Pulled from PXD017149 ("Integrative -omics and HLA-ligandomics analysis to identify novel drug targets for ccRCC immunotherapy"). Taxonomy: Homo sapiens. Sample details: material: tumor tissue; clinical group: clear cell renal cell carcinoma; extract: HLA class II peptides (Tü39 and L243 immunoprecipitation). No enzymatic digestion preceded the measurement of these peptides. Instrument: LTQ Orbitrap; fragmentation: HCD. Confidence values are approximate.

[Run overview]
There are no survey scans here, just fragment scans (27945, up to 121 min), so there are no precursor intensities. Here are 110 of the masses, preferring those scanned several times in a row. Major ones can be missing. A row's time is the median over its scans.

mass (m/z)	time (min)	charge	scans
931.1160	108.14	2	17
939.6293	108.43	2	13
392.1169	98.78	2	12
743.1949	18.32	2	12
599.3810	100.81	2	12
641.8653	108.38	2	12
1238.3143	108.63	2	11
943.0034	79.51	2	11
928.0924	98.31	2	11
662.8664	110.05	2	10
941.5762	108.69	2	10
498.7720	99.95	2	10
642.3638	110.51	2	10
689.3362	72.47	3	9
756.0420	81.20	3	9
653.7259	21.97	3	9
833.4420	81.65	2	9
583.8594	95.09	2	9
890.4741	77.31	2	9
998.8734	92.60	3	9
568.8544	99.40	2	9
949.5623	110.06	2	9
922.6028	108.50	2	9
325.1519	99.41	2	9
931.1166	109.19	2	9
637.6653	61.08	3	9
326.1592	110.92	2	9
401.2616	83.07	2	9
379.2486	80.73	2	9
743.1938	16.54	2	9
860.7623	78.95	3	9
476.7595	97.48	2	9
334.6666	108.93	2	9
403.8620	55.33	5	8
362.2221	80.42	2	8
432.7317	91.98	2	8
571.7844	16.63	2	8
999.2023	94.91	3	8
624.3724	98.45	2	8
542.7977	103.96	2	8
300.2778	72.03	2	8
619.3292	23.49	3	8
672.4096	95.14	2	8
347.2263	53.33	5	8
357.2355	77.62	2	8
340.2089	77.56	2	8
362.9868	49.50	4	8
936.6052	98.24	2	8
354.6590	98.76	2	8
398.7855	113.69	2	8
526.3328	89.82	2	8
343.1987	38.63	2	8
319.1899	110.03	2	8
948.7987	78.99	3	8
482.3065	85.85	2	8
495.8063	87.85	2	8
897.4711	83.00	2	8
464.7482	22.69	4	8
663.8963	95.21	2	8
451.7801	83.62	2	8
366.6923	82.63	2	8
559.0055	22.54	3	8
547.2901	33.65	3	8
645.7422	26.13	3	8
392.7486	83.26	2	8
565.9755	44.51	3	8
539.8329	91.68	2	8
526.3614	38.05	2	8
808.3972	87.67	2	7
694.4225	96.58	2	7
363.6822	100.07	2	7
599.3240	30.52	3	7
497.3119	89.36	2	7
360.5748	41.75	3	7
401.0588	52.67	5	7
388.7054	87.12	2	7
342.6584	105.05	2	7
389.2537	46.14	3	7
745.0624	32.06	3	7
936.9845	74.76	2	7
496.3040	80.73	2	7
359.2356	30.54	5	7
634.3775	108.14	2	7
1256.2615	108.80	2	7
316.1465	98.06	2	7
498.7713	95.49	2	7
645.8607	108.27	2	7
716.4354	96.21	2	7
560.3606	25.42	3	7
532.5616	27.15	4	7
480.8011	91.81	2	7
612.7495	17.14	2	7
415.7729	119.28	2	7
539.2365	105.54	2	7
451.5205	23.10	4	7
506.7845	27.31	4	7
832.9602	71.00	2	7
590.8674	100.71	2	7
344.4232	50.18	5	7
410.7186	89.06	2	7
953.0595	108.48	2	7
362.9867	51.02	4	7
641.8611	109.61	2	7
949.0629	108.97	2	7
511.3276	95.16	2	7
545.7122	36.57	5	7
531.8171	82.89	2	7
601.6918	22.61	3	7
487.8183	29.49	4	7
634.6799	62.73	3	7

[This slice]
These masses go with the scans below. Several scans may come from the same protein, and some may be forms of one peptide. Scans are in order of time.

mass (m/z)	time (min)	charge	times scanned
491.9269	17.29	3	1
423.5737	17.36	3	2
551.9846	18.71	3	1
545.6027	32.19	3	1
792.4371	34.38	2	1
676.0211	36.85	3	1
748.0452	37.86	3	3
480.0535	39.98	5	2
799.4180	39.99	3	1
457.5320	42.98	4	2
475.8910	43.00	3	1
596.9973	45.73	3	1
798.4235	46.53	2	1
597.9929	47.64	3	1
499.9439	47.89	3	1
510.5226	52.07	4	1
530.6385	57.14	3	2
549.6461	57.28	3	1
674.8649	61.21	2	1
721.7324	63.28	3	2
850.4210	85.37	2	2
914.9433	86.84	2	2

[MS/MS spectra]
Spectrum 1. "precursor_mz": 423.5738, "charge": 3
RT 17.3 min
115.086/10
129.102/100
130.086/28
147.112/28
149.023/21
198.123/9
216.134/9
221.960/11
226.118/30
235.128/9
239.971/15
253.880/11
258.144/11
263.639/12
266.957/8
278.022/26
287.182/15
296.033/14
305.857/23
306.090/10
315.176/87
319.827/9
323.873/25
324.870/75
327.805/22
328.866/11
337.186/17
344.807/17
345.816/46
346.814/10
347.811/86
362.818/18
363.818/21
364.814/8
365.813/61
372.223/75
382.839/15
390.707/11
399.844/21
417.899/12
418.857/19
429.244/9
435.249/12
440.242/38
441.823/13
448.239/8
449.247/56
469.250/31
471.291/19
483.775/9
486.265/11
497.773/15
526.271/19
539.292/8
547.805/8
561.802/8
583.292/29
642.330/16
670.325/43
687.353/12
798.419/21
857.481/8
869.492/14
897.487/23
Sequence: RSAPGGGSKVPQK
Confidence: near certain
From: Nucleophosmin (NPM1, P06748)
Ions assigned: y1 (147.112) | y3 (372.223) | y4 (471.291) | y9 (857.481) | y9²⁺ (429.244) | b3 (315.176) | b5 (469.250) | b5²⁺ (235.128) | b6 (526.271) | b6²⁺ (263.639) | b7 (583.292) | b8 (670.325) | b9 (798.419) | b10 (897.487) | b10²⁺ (449.247) | b11²⁺ (497.773) | b12²⁺ (561.802) | y1-H2O (129.102) | y1-NH3 (130.086) | y2-NH3 (258.144) | y12-H2O²⁺ (547.805) | b9-H2O²⁺ (390.707) | b10-H2O²⁺ (440.242) | a3 (287.182) | a8 (642.330) | a10 (869.492) | prec-NH3³⁺ (417.899) | internal PQ-CO (198.123) | internal SK (216.134) | internal PQ (226.118)

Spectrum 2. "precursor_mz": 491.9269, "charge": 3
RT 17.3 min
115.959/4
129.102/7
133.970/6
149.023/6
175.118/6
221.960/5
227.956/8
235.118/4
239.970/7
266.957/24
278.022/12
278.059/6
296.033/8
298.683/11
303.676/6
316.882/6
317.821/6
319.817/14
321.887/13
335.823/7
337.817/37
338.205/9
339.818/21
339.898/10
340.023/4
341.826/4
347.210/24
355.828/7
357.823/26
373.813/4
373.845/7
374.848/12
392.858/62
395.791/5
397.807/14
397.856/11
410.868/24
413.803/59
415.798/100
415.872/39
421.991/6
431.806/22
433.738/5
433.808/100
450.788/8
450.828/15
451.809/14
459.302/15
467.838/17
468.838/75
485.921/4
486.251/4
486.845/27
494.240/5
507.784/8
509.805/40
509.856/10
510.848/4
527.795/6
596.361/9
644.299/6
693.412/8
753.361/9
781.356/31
Sequence: (+42.01)-SAARESHPHGVKR
Confidence: very likely
From: Small acidic protein (SMAP, O00193)
Ions assigned: y1 (175.118) | y4 (459.302) | y5 (596.361) | y5²⁺ (298.683) | y6 (693.412) | y6²⁺ (347.210) | b6 (644.299) | b7 (781.356) | a7 (753.361) | prec-H2O³⁺ (485.921) | prec-NH3³⁺ (486.251)

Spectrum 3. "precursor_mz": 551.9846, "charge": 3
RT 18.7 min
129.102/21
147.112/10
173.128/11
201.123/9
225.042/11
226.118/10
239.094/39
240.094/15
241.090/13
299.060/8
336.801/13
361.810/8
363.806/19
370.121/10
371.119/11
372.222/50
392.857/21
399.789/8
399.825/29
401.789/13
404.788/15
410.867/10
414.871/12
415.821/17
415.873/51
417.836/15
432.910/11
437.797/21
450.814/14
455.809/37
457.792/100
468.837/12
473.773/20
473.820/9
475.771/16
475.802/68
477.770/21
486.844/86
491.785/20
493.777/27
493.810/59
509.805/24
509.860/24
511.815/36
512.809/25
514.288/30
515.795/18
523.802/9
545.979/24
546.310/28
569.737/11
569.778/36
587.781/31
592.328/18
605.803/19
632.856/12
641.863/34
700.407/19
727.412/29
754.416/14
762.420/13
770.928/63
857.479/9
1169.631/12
Compared with scan 1, the neutral mass is about 385.23 Da heavier. The peaks in common include that scan's y1, y3 and y9. Shifted by that mass, divided by the ion's charge: scan 1's b3 to 700.407 (b7 here), b10²⁺ to 641.863 (b14²⁺ here), b12²⁺ to 754.416 (b16²⁺ here).
Sequence: ISGKRSAPGGGSKVPQK
Confidence: very likely
From: Nucleophosmin (NPM1, P06748)
Ions assigned: y1 (147.112) | y3 (372.222) | y9 (857.479) | y10²⁺ (477.770) | y15²⁺ (727.412) | y16²⁺ (770.928) | y16³⁺ (514.288) | b2 (201.123) | b7 (700.407) | b13²⁺ (592.328) | b14²⁺ (641.863) | b16²⁺ (754.416) | y1-H2O (129.102) | y16-NH3²⁺ (762.420) | b14-H2O²⁺ (632.856) | a2 (173.128) | prec-H2O³⁺ (545.979) | prec-NH3³⁺ (546.310) | internal APG (226.118)

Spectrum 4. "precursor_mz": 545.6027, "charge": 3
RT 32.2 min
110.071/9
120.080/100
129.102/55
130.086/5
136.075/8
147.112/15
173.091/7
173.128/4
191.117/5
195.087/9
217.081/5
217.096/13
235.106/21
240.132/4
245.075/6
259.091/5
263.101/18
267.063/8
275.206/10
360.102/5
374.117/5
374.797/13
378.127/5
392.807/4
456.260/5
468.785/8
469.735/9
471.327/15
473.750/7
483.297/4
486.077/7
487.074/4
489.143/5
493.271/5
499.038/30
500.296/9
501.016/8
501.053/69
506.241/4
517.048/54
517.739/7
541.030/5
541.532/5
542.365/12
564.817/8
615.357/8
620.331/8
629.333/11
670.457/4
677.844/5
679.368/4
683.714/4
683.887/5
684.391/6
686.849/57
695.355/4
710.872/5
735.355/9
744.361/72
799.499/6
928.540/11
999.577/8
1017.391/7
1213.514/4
Sequence: FDDEEAEEKAPVKK
Confidence: near certain
From: Nucleophosmin (NPM1, P06748)
Ions assigned: y1 (147.112) | y2 (275.206) | y4 (471.327) | y5 (542.365) | y6 (670.457) | y7 (799.499) | y8 (928.540) | y9 (999.577) | y9²⁺ (500.296) | y10²⁺ (564.817) | y11²⁺ (629.333) | y12²⁺ (686.849) | y13²⁺ (744.361) | b2 (263.101) | b3 (378.127) | y1-H2O (129.102) | y1-NH3 (130.086) | y8-NH3²⁺ (456.260) | y11-H2O²⁺ (620.331) | y12-H2O²⁺ (677.844) | y13-H2O²⁺ (735.355) | a2 (235.106) | internal DE-CO (217.081) | internal DE (245.075) | internal EE (259.091) | internal DDE (360.102) | internal DEE (374.117) | internal DDEE (489.143) | Imm-F (120.080)

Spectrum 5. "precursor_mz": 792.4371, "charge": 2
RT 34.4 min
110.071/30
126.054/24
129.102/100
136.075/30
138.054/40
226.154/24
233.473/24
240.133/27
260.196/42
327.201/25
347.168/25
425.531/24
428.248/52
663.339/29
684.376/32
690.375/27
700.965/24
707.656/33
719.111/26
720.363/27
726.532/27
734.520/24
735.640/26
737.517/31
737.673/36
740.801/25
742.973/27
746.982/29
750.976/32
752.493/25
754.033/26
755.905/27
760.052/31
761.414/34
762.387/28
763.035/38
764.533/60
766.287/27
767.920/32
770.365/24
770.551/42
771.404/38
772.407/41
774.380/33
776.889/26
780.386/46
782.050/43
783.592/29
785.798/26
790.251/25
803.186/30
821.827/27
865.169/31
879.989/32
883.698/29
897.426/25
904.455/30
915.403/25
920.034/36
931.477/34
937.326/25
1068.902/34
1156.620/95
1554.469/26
Sequence: TPKTPKGPSSVEDIK
Confidence: very likely
From: Nucleophosmin (NPM1, P06748)
Ions assigned: y2 (260.196) | y6 (690.375) | y9 (931.477) | y11 (1156.620) | b3 (327.201) | b4 (428.248) | y1-H2O (129.102) | y13-H2O²⁺ (684.376)

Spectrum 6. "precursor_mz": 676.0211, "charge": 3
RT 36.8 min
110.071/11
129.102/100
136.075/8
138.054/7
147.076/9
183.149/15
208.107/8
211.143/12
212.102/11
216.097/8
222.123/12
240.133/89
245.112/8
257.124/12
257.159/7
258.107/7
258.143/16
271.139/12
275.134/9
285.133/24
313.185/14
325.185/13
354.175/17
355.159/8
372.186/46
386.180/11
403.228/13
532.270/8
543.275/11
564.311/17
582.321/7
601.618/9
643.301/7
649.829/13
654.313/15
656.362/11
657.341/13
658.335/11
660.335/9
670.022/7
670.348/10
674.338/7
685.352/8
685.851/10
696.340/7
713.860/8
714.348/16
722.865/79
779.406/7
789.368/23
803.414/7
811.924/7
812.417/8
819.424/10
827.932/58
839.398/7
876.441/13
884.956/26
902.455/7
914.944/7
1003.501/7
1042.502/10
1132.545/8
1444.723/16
Sequence: EKNPLPSKETIEQEKQAG
Confidence: near certain
From: Thymosin beta-4 (TMSB4X, P62328)
Ions assigned: y2 (147.076) | y3 (275.134) | y4 (403.228) | y5 (532.270) | y6 (660.335) | y7 (789.368) | y8 (902.455) | y9 (1003.501) | y10 (1132.545) | y12²⁺ (674.338) | y13 (1444.723) | y13²⁺ (722.865) | y14²⁺ (779.406) | y15²⁺ (827.932) | y16²⁺ (884.956) | b2 (258.143) | b3 (372.186) | b5 (582.321) | b14²⁺ (812.417) | y3-H2O (257.124) | y3-NH3 (258.107) | y6-NH3 (643.301) | y7-H2O²⁺ (386.180) | y13-H2O²⁺ (713.860) | y13-NH3²⁺ (714.348) | y15-NH3²⁺ (819.424) | y16-NH3²⁺ (876.441) | b2-H2O (240.133) | b3-H2O (354.175) | b3-NH3 (355.159) | b5-H2O (564.311) | prec-NH3³⁺ (670.348) | internal PL-CO (183.149) | internal PL (211.143) | internal NP (212.102) | internal KQ (257.159) | internal PSK (313.185) | internal NPL (325.185) | internal PSKET (543.275) | internal PSKETI (656.362)

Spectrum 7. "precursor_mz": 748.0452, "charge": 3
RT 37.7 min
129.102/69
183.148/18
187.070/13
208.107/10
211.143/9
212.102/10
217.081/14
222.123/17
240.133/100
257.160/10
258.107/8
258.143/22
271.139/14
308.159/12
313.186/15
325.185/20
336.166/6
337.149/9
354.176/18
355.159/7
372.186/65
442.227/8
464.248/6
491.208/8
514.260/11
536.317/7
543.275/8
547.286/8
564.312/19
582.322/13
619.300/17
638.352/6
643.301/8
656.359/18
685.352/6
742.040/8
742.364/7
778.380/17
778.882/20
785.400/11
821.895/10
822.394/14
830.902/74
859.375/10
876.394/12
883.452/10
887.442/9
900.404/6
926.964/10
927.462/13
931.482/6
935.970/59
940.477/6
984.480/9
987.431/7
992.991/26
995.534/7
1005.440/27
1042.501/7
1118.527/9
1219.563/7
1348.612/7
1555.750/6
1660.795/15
Compared with scan 6, this peptide measures about 216.07 Da heavier. Recurring here: that scan's b2, b3 and b5. Moved by the same mass: that scan's y3 to 491.208 (y5 here), y4 to 619.300 (y6 here), y6 to 876.394 (y8 here), y7 to 1005.440 (y9 here), y8 to 1118.527 (y10 here).
Sequence: EKNPLPSKETIEQEKQAGES
Confidence: near certain
From: Thymosin beta-4 (TMSB4X, P62328)
Ions assigned: y5 (491.208) | y6 (619.300) | y8 (876.394) | y9 (1005.440) | y10 (1118.527) | y12 (1348.612) | y15 (1660.795) | y15²⁺ (830.902) | y16²⁺ (887.442) | y17²⁺ (935.970) | y18²⁺ (992.991) | b2 (258.143) | b3 (372.186) | b5 (582.322) | y2-H2O (217.081) | y8-NH3 (859.375) | y9-H2O (987.431) | y15-H2O²⁺ (821.895) | y15-NH3²⁺ (822.394) | y17-H2O²⁺ (926.964) | y17-NH3²⁺ (927.462) | y18-NH3²⁺ (984.480) | b2-H2O (240.133) | b3-H2O (354.176) | b3-NH3 (355.159) | b5-H2O (564.312) | b16-H2O²⁺ (931.482) | prec-H2O³⁺ (742.040) | prec-NH3³⁺ (742.364) | internal PL-CO (183.148) | internal GE (187.070) | internal PL (211.143) | internal NP (212.102) | internal KQ (257.160) | internal EQ (258.107) | internal PSK (313.186) | internal NPL (325.185) | internal PSKE (442.227) | internal QEKQ (514.260) | internal PSKET (543.275) | internal PSKETI (656.359)

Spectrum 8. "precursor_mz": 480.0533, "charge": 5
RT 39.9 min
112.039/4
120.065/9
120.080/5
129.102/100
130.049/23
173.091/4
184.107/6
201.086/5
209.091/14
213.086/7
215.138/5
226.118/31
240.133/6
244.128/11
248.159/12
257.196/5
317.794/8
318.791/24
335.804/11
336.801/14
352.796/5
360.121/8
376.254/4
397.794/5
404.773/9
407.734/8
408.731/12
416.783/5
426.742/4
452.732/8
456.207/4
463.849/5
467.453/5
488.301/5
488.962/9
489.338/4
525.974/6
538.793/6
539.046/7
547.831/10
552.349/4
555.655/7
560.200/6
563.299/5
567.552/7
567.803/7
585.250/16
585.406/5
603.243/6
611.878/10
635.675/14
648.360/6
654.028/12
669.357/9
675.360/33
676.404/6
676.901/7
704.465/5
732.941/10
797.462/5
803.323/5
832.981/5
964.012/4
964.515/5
Sequence: (+42.01)-SDKPDM(+15.99)AEIEKFDKSKLKKT
Confidence: near certain
From: Thymosin beta-4 (TMSB4X, P62328)
Ions assigned: y1 (120.065) | y2 (248.159) | y3 (376.254) | y4 (489.338) | y6 (704.465) | y7²⁺ (416.783) | y9²⁺ (547.831) | y10²⁺ (611.878) | y11²⁺ (676.404) | y12²⁺ (732.941) | y12³⁺ (488.962) | y13²⁺ (797.462) | y14²⁺ (832.981) | y14³⁺ (555.655) | y16²⁺ (964.012) | y17³⁺ (675.360) | b1 (130.049) | b5 (585.250) | b7 (803.323) | internal PDM(+15.99) (360.121) | internal DKPD (456.207) | internal PDM(+15.99)AE (560.200) | Imm-F (120.080) | y11²⁺ M+1 (676.901) | y16²⁺ M+1 (964.515)

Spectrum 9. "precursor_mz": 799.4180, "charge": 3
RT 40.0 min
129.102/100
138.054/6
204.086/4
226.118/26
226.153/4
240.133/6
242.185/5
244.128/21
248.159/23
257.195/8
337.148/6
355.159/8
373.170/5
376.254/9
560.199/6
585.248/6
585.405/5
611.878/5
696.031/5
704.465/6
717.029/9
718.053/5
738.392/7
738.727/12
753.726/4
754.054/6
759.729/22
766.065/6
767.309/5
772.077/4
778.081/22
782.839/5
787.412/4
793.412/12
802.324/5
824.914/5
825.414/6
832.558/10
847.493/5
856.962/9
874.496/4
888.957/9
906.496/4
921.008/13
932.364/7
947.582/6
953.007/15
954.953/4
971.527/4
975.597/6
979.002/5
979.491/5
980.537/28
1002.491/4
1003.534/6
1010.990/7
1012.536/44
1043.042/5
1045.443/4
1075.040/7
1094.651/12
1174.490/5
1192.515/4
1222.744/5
Same neutral mass as scan 8, at another charge and at about the same time. Recurring here: that scan's b5, y2, y3, y6 and y10²⁺.
Sequence: (+42.01)-SDKPDM(+15.99)AEIEKFDKSKLKKT
Confidence: near certain
From: Thymosin beta-4 (TMSB4X, P62328)
Ions assigned: y2 (248.159) | y3 (376.254) | y6 (704.465) | y7 (832.558) | y8 (947.582) | y9 (1094.651) | y10 (1222.744) | y10²⁺ (611.878) | y15²⁺ (906.496) | y17²⁺ (1012.536) | y18³⁺ (718.053) | b3 (373.170) | b5 (585.248) | b8 (932.364) | b9 (1045.443) | b10 (1174.490) | b13²⁺ (782.839) | b17²⁺ (1010.990) | b18²⁺ (1075.040) | y15-CH4SO²⁺ (874.496) | y17-CH4SO²⁺ (980.537) | y17-H2O²⁺ (1003.534) | b3-H2O (355.159) | prec-CH4SO³⁺ (778.081) | prec-H2O³⁺ (793.412) | internal PDM(+15.99)AE (560.199)

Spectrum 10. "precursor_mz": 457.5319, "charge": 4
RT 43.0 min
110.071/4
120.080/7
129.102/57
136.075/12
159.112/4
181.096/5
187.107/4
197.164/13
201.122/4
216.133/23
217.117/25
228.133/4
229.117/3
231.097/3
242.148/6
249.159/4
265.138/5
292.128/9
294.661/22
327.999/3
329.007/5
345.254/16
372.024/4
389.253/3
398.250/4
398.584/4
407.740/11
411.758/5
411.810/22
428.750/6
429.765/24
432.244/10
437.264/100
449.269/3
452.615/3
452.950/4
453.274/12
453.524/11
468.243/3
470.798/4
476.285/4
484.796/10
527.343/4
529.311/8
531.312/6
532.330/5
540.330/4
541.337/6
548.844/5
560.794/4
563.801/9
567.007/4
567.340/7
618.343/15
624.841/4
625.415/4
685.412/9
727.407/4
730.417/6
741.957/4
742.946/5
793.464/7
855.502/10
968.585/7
Sequence: KITELRVQKLSVSKPT
Confidence: near certain
From: V-set and immunoglobulin domain-containing protein 4 (VSIG4, Q9Y279)
Ions assigned: y2 (217.117) | y4 (432.244) | y5 (531.312) | y6 (618.343) | y12³⁺ (452.615) | y13²⁺ (742.946) | y14²⁺ (793.464) | y14³⁺ (529.311) | y15³⁺ (567.007) | b8 (968.585) | b8²⁺ (484.796) | b9²⁺ (548.844) | b13²⁺ (741.957) | b7-H2O²⁺ (411.758) | b8-NH3²⁺ (476.285) | b9-NH3²⁺ (540.330) | prec-NH3⁴⁺ (453.274) | y12³⁺ M+1 (452.950) | prec-NH3⁴⁺ M+1 (453.524) | y15³⁺ M+1 (567.340)

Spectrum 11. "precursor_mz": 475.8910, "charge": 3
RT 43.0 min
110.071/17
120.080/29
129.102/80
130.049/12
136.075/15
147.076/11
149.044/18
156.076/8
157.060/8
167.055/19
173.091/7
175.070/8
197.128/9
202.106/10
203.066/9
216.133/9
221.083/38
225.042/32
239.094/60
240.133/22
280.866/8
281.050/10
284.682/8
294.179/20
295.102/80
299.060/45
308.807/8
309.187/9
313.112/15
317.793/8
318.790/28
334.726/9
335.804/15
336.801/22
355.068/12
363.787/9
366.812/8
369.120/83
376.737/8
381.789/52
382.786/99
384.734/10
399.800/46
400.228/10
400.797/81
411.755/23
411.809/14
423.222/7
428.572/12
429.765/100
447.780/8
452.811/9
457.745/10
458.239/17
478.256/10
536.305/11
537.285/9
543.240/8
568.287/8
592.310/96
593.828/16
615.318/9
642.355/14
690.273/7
Sequence: SDKPDM(+15.99)AEIEKF
Confidence: very likely
From: Thymosin beta-4 (TMSB4X, P62328)
Ions assigned: y2 (294.179) | y3 (423.222) | y4 (536.305) | b2 (203.066) | b5 (543.240) | b6 (690.273) | a2 (175.070) | Imm-F (120.080)

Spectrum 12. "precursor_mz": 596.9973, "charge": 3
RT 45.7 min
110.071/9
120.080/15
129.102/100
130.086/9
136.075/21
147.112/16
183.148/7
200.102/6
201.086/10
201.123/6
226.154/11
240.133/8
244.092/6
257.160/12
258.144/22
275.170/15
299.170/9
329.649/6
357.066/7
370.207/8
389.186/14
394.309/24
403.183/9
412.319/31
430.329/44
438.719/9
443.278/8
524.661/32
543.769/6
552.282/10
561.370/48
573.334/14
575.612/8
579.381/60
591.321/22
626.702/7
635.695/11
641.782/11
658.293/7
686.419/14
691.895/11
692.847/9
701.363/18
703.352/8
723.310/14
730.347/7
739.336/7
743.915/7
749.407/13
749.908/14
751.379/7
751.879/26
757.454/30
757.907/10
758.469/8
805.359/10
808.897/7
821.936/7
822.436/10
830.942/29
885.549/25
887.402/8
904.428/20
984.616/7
Sequence: KYDHNFVKAINAIQK
Confidence: near certain
From: Dipeptidyl peptidase 1 (CTSC, P53634)
Ions assigned: y1 (147.112) | y2 (275.170) | y5 (573.334) | y6 (686.419) | y7 (757.454) | y8 (885.549) | y8²⁺ (443.278) | y9 (984.616) | y12²⁺ (691.895) | y13²⁺ (749.407) | y14²⁺ (830.942) | b5 (658.293) | b5²⁺ (329.649) | b6 (805.359) | b6²⁺ (403.183) | b7 (904.428) | b9²⁺ (552.282) | b12²⁺ (701.363) | b13²⁺ (757.907) | b14²⁺ (821.936) | y1-H2O (129.102) | y1-NH3 (130.086) | y2-H2O (257.160) | y2-NH3 (258.144) | b7-NH3 (887.402) | b9-NH3²⁺ (543.769) | b12-NH3²⁺ (692.847) | prec-NH3³⁺ (591.321) | internal AIN (299.170) | internal AINA (370.207) | Imm-H (110.071) | Imm-F (120.080) | Imm-Y (136.075) | y13²⁺ M+1 (749.908) | b14²⁺ M+1 (822.436)

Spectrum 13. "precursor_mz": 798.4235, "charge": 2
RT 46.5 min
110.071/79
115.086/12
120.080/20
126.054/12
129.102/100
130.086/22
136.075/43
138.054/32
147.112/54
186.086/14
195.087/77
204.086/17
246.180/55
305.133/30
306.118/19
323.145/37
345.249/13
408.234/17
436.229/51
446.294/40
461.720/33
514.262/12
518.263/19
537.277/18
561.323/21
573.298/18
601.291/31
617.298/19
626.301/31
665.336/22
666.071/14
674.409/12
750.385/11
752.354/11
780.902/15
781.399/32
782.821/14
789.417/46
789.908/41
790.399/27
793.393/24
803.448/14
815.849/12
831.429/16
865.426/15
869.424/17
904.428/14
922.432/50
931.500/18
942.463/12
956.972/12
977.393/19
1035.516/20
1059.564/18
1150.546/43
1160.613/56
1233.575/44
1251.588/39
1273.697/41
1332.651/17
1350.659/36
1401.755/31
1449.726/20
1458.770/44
Sequence: HGQITQQELDTVVK
Confidence: near certain
From: Protein ERGIC-53 (LMAN1, P49257)
Ions assigned: y1 (147.112) | y2 (246.180) | y3 (345.249) | y4 (446.294) | y5 (561.323) | y6 (674.409) | y7 (803.448) | y8 (931.500) | y9 (1059.564) | y10 (1160.613) | y11 (1273.697) | y12 (1401.755) | y13 (1458.770) | b2 (195.087) | b3 (323.145) | b4 (436.229) | b5 (537.277) | b6 (665.336) | b7 (793.393) | b8 (922.432) | b8²⁺ (461.720) | b9 (1035.516) | b9²⁺ (518.263) | b10 (1150.546) | b11 (1251.588) | b11²⁺ (626.301) | b12 (1350.659) | b13 (1449.726) | y1-H2O (129.102) | y1-NH3 (130.086) | b3-H2O (305.133) | b3-NH3 (306.118) | b8-H2O (904.428) | b11-H2O (1233.575) | b11-H2O²⁺ (617.298) | b12-H2O (1332.651) | a4 (408.234) | prec-H2O²⁺ (789.417) | prec-NH3²⁺ (789.908) | internal GQ (186.086) | Imm-H (110.071)

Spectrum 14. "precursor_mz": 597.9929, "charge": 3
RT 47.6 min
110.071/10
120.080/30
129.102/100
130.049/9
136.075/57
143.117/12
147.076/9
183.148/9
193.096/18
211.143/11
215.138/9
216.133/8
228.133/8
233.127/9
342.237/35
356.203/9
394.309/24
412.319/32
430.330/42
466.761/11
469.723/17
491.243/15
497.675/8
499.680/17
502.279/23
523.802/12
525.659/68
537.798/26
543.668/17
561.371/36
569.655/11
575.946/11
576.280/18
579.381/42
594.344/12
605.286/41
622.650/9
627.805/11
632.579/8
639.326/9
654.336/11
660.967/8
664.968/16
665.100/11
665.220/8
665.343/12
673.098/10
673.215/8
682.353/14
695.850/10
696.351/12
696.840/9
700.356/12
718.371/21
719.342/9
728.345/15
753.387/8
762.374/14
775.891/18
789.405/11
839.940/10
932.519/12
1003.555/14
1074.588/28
Sequence: IKLREYEAALNSKDAA
Confidence: near certain
From: Lamin-B1 (LMNB1, P20700)
Ions assigned: y5 (491.243) | y6 (605.286) | y7 (718.371) | y8 (789.405) | y13²⁺ (719.342) | y14²⁺ (775.891) | y15²⁺ (839.940) | b7 (932.519) | b7²⁺ (466.761) | b8 (1003.555) | b8²⁺ (502.279) | b9 (1074.588) | b9²⁺ (537.798) | b10²⁺ (594.344) | y7-H2O (700.356) | Imm-Y (136.075)

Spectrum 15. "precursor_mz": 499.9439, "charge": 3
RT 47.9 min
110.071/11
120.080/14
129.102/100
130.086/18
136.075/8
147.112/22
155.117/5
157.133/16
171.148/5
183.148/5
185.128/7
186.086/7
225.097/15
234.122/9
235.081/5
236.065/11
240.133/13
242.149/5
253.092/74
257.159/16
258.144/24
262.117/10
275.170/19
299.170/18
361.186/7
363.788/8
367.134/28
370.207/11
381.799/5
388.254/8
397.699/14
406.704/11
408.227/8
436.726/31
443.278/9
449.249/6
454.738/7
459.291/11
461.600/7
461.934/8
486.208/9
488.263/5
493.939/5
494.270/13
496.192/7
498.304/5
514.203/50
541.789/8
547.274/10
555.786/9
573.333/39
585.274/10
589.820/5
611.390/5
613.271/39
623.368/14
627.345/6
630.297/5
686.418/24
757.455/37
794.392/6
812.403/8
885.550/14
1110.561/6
Against scan 12, this peptide measures about 291.16 Da lighter. Recurring here: that scan's y1, y2, y5, y6, y7, y8 and y8²⁺. Moved by the same mass, divided by the ion's charge: that scan's b5 to 367.134 (b3 here), b6 to 514.203 (b4 here), b7 to 613.271 (b5 here), b9²⁺ to 406.704 (b7²⁺ here), b12²⁺ to 555.786 (b10²⁺ here).
Sequence: DHNFVKAINAIQK
Confidence: near certain
From: Dipeptidyl peptidase 1 (CTSC, P53634)
Ions assigned: y1 (147.112) | y2 (275.170) | y3 (388.254) | y4 (459.291) | y5 (573.333) | y6 (686.418) | y7 (757.455) | y8 (885.550) | y8²⁺ (443.278) | y11²⁺ (623.368) | y12³⁺ (461.600) | b2 (253.092) | b3 (367.134) | b4 (514.203) | b5 (613.271) | b7 (812.403) | b7²⁺ (406.704) | b10 (1110.561) | b10²⁺ (555.786) | y1-H2O (129.102) | y1-NH3 (130.086) | y2-H2O (257.159) | y2-NH3 (258.144) | b2-H2O (235.081) | b4-H2O (496.192) | b7-H2O (794.392) | b7-H2O²⁺ (397.699) | b8-NH3²⁺ (454.738) | b10-NH3²⁺ (547.274) | a2 (225.097) | a4 (486.208) | a5 (585.274) | prec-H2O³⁺ (493.939) | prec-NH3³⁺ (494.270) | internal AI-CO (157.133) | internal AI (185.128) | internal NA (186.086) | internal NF-CO (234.122) | internal IQ (242.149) | internal NF (262.117) | internal AIN (299.170) | internal NFV (361.186) | internal AINA (370.207) | Imm-H (110.071) | Imm-F (120.080) | y12³⁺ M+1 (461.934)

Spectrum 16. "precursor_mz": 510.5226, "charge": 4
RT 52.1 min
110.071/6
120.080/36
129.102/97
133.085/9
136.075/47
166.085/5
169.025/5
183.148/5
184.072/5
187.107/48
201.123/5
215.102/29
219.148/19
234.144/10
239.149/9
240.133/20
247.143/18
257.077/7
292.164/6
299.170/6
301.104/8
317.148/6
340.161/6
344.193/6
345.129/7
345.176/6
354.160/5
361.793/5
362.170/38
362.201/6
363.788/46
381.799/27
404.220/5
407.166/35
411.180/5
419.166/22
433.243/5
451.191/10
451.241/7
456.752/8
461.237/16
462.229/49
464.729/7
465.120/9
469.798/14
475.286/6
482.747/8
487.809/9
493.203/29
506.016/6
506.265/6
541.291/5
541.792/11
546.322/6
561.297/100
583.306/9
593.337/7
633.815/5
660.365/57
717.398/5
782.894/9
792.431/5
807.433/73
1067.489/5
Sequence: YKYDHNFVKAINAIQKS
Confidence: near certain
From: Dipeptidyl peptidase 1 (CTSC, P53634)
Ions assigned: y2 (234.144) | y3 (362.201) | y4 (475.286) | y5 (546.322) | y6 (660.365) | y15³⁺ (583.306) | b2 (292.164) | b5²⁺ (354.160) | b6²⁺ (411.180) | b8 (1067.489) | b10²⁺ (633.815) | b13²⁺ (782.894) | y3-H2O (344.193) | y3-NH3 (345.176) | prec-H2O⁴⁺ (506.016) | prec-NH3⁴⁺ (506.265) | internal AIN (299.170) | Imm-H (110.071) | Imm-F (120.080) | Imm-Y (136.075)

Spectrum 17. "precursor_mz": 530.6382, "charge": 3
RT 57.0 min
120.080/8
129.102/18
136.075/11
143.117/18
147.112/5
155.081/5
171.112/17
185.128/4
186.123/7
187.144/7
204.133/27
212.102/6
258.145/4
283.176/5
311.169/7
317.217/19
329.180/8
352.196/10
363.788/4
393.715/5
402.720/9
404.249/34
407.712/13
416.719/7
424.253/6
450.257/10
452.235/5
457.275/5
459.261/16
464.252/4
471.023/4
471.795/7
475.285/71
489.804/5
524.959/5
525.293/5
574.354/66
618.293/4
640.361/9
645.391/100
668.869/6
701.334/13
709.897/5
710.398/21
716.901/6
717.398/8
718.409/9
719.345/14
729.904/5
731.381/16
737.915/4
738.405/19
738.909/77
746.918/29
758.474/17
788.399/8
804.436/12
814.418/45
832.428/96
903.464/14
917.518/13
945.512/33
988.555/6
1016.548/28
Sequence: IGGPRSYTIAVASLGK
Confidence: near certain
From: Alpha-galactosidase A (GLA, P06280)
Ions assigned: y1 (147.112) | y2 (204.133) | y3 (317.217) | y4 (404.249) | y5 (475.285) | y6 (574.354) | y7 (645.391) | y8 (758.474) | y14²⁺ (710.398) | y15²⁺ (738.909) | b2 (171.112) | b7 (731.381) | b8 (832.428) | b8²⁺ (416.719) | b9 (945.512) | b10 (1016.548) | y1-H2O (129.102) | y2-H2O (186.123) | y5-H2O (457.275) | y15-H2O²⁺ (729.904) | b8-H2O (814.418) | b8-H2O²⁺ (407.712) | b9-H2O²⁺ (464.252) | a2 (143.117) | a8 (804.436) | a9 (917.518) | a10 (988.555) | prec-NH3³⁺ (524.959) | internal GP (155.081) | internal IA (185.128) | internal GGP (212.102) | internal VAS (258.145) | internal AVAS (329.180) | Imm-Y (136.075) | prec-NH3³⁺ M+1 (525.293)

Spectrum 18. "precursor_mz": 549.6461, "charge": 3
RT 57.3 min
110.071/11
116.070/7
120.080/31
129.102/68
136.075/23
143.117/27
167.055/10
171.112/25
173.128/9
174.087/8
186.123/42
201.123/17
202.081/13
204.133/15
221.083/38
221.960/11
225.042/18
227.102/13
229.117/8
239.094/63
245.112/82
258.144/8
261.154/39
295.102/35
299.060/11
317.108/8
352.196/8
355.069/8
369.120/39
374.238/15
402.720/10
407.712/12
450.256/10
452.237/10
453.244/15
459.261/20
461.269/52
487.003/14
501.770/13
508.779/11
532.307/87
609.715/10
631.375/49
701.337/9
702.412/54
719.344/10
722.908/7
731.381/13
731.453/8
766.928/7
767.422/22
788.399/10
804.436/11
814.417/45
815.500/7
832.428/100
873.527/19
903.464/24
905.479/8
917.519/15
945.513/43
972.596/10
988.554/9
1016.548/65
Compared with scan 17, this peptide measures about 57.02 Da heavier. Recurring here: scan 17's b2, b7, b8, b9 and b10. Shifted by that mass: scan 17's y1 to 204.133 (y2 here), y2 to 261.154 (y3 here), y3 to 374.238 (y4 here), y4 to 461.269 (y5 here), y5 to 532.307 (y6 here).
Sequence: IGGPRSYTIAVASLGKG
Confidence: near certain
From: Alpha-galactosidase A (GLA, P06280)
Ions assigned: y2 (204.133) | y3 (261.154) | y4 (374.238) | y5 (461.269) | y6 (532.307) | y7 (631.375) | y8 (702.412) | y9 (815.500) | y16²⁺ (767.422) | b2 (171.112) | b7 (731.381) | b8 (832.428) | b9 (945.513) | b10 (1016.548) | b10²⁺ (508.779) | y2-H2O (186.123) | y6-NH3²⁺ (258.144) | b8-H2O (814.417) | b8-H2O²⁺ (407.712) | a2 (143.117) | a8 (804.436) | a9 (917.519) | a10 (988.554) | internal SL-CO (173.128) | internal SL (201.123) | Imm-Y (136.075)

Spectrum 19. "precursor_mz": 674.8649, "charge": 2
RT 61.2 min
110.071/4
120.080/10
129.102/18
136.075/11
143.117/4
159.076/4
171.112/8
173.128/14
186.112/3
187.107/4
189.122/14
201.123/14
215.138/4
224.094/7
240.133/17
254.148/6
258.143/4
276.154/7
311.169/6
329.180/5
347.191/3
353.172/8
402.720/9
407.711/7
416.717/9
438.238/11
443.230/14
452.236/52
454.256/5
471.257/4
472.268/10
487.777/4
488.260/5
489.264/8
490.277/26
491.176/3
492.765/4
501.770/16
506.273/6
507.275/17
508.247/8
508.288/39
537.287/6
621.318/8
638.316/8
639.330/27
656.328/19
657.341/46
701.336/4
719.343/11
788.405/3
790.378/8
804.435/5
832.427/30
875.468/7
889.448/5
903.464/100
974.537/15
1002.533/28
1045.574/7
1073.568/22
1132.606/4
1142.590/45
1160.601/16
Sequence: GGPRSYTIAVASLG
Confidence: very likely
From: Alpha-galactosidase A (GLA, P06280)
Ions assigned: y2 (189.122) | y3 (276.154) | y4 (347.191) | b7 (719.343) | b8 (832.427) | b8²⁺ (416.717) | b9 (903.464) | b9²⁺ (452.236) | b10 (1002.533) | b10²⁺ (501.770) | b11 (1073.568) | b11²⁺ (537.287) | b12 (1160.601) | y2-H2O (171.112) | y3-H2O (258.143) | y4-H2O (329.180) | b7-H2O (701.336) | b8-H2O²⁺ (407.711) | b9-H2O²⁺ (443.230) | b10-H2O²⁺ (492.765) | b12-H2O (1142.590) | a8 (804.435) | a9 (875.468) | a10 (974.537) | a11 (1045.574) | a12 (1132.606) | internal AS (159.076) | internal SL-CO (173.128) | internal SL (201.123) | internal TI (215.138) | internal RSYT (508.247) | Imm-Y (136.075)

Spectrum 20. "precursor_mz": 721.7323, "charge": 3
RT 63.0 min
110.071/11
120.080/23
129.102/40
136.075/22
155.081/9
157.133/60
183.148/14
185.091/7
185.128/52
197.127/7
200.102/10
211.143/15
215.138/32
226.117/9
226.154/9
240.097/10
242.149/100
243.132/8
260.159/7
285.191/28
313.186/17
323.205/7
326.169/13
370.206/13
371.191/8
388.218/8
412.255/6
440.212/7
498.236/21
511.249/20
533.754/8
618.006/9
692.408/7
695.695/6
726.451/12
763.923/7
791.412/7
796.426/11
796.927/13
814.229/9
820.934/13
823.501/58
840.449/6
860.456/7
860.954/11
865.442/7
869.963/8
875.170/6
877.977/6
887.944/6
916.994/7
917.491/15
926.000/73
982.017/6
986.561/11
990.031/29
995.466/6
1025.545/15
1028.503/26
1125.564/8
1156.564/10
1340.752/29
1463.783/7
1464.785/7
Sequence: LAGAPLDNAPKEYPPKIQQL
Confidence: near certain
From: Large ribosomal subunit protein bL12m (MRPL12, P52815)
Ions assigned: y2 (260.159) | y3 (388.218) | y6 (726.451) | y7 (823.501) | y7²⁺ (412.255) | y8 (986.561) | y11 (1340.752) | y14²⁺ (820.934) | y16²⁺ (926.000) | y18²⁺ (990.031) | y19²⁺ (1025.545) | b2 (185.128) | b3 (242.149) | b4 (313.186) | y2-NH3 (243.132) | y3-H2O (370.206) | y3-NH3 (371.191) | y16-H2O²⁺ (916.994) | y16-NH3²⁺ (917.491) | a2 (157.133) | a4 (285.191) | internal PL-CO (183.148) | internal AGA (200.102) | internal PL (211.143) | internal GAP (226.117) | internal PK (226.154) | internal PPK (323.205) | internal PLD (326.169) | internal PLDN (440.212) | internal PLDNA (511.249) | internal PPKIQQ (692.408) | Imm-Y (136.075)

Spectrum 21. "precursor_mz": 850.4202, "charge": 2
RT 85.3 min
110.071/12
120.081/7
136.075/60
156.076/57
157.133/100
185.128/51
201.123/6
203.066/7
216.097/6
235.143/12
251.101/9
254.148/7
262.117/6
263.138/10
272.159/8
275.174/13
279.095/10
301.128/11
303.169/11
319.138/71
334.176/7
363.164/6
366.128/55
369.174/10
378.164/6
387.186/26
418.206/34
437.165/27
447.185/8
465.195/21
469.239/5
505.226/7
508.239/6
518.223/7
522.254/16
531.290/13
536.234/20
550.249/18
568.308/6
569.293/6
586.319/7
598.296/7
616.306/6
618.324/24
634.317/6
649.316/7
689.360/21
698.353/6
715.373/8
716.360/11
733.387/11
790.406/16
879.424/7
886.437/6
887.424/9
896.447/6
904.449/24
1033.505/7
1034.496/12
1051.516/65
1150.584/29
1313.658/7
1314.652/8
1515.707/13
Sequence: AISDYVFNTASLVYH
Confidence: near certain
From: Lipopolysaccharide-binding protein (LBP, P18428)
Ions assigned: y1 (156.076) | y2 (319.138) | y3 (418.206) | y4 (531.290) | y5 (618.324) | y6 (689.360) | y7 (790.406) | y8 (904.449) | y9 (1051.516) | y10 (1150.584) | y11 (1313.658) | y13 (1515.707) | b2 (185.128) | b3 (272.159) | b4 (387.186) | b5 (550.249) | b6 (649.316) | y2-H2O (301.128) | y8-H2O (886.437) | y8-NH3 (887.424) | y9-H2O (1033.505) | y9-NH3 (1034.496) | b3-H2O (254.148) | b4-H2O (369.174) | a2 (157.133) | a5 (522.254) | internal IS (201.123) | internal SD (203.066) | internal NT (216.097) | internal YV-CO (235.143) | internal DY-CO (251.101) | internal FN (262.117) | internal YV (263.138) | internal DY (279.095) | internal FNT (363.164) | internal SDY (366.128) | internal DYV (378.164) | internal SDYV (465.195) | Imm-H (110.071) | Imm-F (120.081) | Imm-Y (136.075) | y11 M+1 (1314.652)

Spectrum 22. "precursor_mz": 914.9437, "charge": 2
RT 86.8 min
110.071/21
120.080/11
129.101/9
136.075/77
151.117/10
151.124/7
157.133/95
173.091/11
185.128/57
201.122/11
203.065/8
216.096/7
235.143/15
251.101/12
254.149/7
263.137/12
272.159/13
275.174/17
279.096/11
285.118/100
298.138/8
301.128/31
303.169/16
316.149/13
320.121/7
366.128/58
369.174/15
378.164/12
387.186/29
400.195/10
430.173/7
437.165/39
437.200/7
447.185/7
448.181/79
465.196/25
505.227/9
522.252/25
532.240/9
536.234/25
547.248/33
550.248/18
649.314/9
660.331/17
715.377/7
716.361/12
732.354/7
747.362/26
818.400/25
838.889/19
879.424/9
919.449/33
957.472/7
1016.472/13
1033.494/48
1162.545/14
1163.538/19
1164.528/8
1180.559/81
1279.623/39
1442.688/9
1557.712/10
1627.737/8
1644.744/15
Compared with scan 21, the neutral mass is about 129.05 Da heavier. Shared peaks include that scan's b2, b3, b4, b5 and b6. Shifted by that mass: scan 21's y1 to 285.118 (y2 here), y2 to 448.181 (y3 here), y3 to 547.248 (y4 here), y4 to 660.331 (y5 here), y5 to 747.362 (y6 here).
Sequence: AISDYVFNTASLVYHE
Confidence: near certain
From: Lipopolysaccharide-binding protein (LBP, P18428)
Ions assigned: y2 (285.118) | y3 (448.181) | y4 (547.248) | y5 (660.331) | y6 (747.362) | y7 (818.400) | y8 (919.449) | y9 (1033.494) | y10 (1180.559) | y11 (1279.623) | y12 (1442.688) | y13 (1557.712) | y14 (1644.744) | y15²⁺ (879.424) | b2 (185.128) | b3 (272.159) | b4 (387.186) | b5 (550.248) | b6 (649.314) | y3-H2O (430.173) | y9-NH3 (1016.472) | y10-H2O (1162.545) | y10-NH3 (1163.538) | b3-H2O (254.149) | b4-H2O (369.174) | b5-H2O (532.240) | a2 (157.133) | a5 (522.252) | internal TA (173.091) | internal IS (201.122) | internal SD (203.065) | internal NT (216.096) | internal YV-CO (235.143) | internal DY-CO (251.101) | internal YV (263.137) | internal DY (279.096) | internal ISD-H2O (298.138) | internal YH (301.128) | internal ISD (316.149) | internal SDY (366.128) | internal DYV (378.164) | internal VYH (400.195) | internal SDYV (465.196) | Imm-H (110.071) | Imm-F (120.080) | Imm-Y (136.075)

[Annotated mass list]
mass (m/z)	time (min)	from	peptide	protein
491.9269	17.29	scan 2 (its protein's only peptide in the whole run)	(+42.01)-SAARESHPHGVKR	SMAP (rests on one peptide)
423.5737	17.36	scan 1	RSAPGGGSKVPQK	NPM1
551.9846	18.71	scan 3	ISGKRSAPGGGSKVPQK	NPM1
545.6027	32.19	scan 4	FDDEEAEEKAPVKK	NPM1
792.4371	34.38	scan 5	TPKTPKGPSSVEDIK	NPM1
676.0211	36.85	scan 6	EKNPLPSKETIEQEKQAG	TMSB4X
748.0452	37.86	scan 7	EKNPLPSKETIEQEKQAGES	TMSB4X
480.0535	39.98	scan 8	(+42.01)-SDKPDM(+15.99)AEIEKFDKSKLKKT	TMSB4X
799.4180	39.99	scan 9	(+42.01)-SDKPDM(+15.99)AEIEKFDKSKLKKT	TMSB4X
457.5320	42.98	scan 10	KITELRVQKLSVSKPT	VSIG4
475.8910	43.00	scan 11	SDKPDM(+15.99)AEIEKF	TMSB4X
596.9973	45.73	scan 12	KYDHNFVKAINAIQK	CTSC
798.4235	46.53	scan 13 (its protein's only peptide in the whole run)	HGQITQQELDTVVK	LMAN1 (rests on one peptide)
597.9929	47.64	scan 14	IKLREYEAALNSKDAA	LMNB1
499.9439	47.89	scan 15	DHNFVKAINAIQK	CTSC
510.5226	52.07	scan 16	YKYDHNFVKAINAIQKS	CTSC
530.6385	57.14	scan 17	IGGPRSYTIAVASLGK	GLA
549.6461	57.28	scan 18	IGGPRSYTIAVASLGKG	GLA
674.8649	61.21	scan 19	GGPRSYTIAVASLG	GLA
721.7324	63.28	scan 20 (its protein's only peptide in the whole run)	LAGAPLDNAPKEYPPKIQQL	MRPL12 (rests on one peptide)
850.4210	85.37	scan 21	AISDYVFNTASLVYH	LBP
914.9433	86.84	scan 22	AISDYVFNTASLVYHE	LBP

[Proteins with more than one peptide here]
- Scans 1, 3, 4 and 5: 4 peptides of Nucleophosmin (NPM1, P06748). These scans cover residues 138-154, 181-194 and 234-248 of its 294 residues.
- Scans 6, 7, 8, 9 and 11: 4 peptides of Thymosin beta-4 (TMSB4X, P62328). These scans cover residues 2-21 and 25-44 of its 44 residues.
- Scans 12, 15 and 16: 3 peptides of Dipeptidyl peptidase 1 (CTSC, P53634). These scans cover residues 168-184 of its 463 residues.
- Scans 17, 18 and 19: 3 peptides of Alpha-galactosidase A (GLA, P06280). These scans cover residues 359-375 of its 429 residues.
- Scans 21 and 22: 2 peptides of Lipopolysaccharide-binding protein (LBP, P18428). These scans cover residues 280-295 of its 481 residues.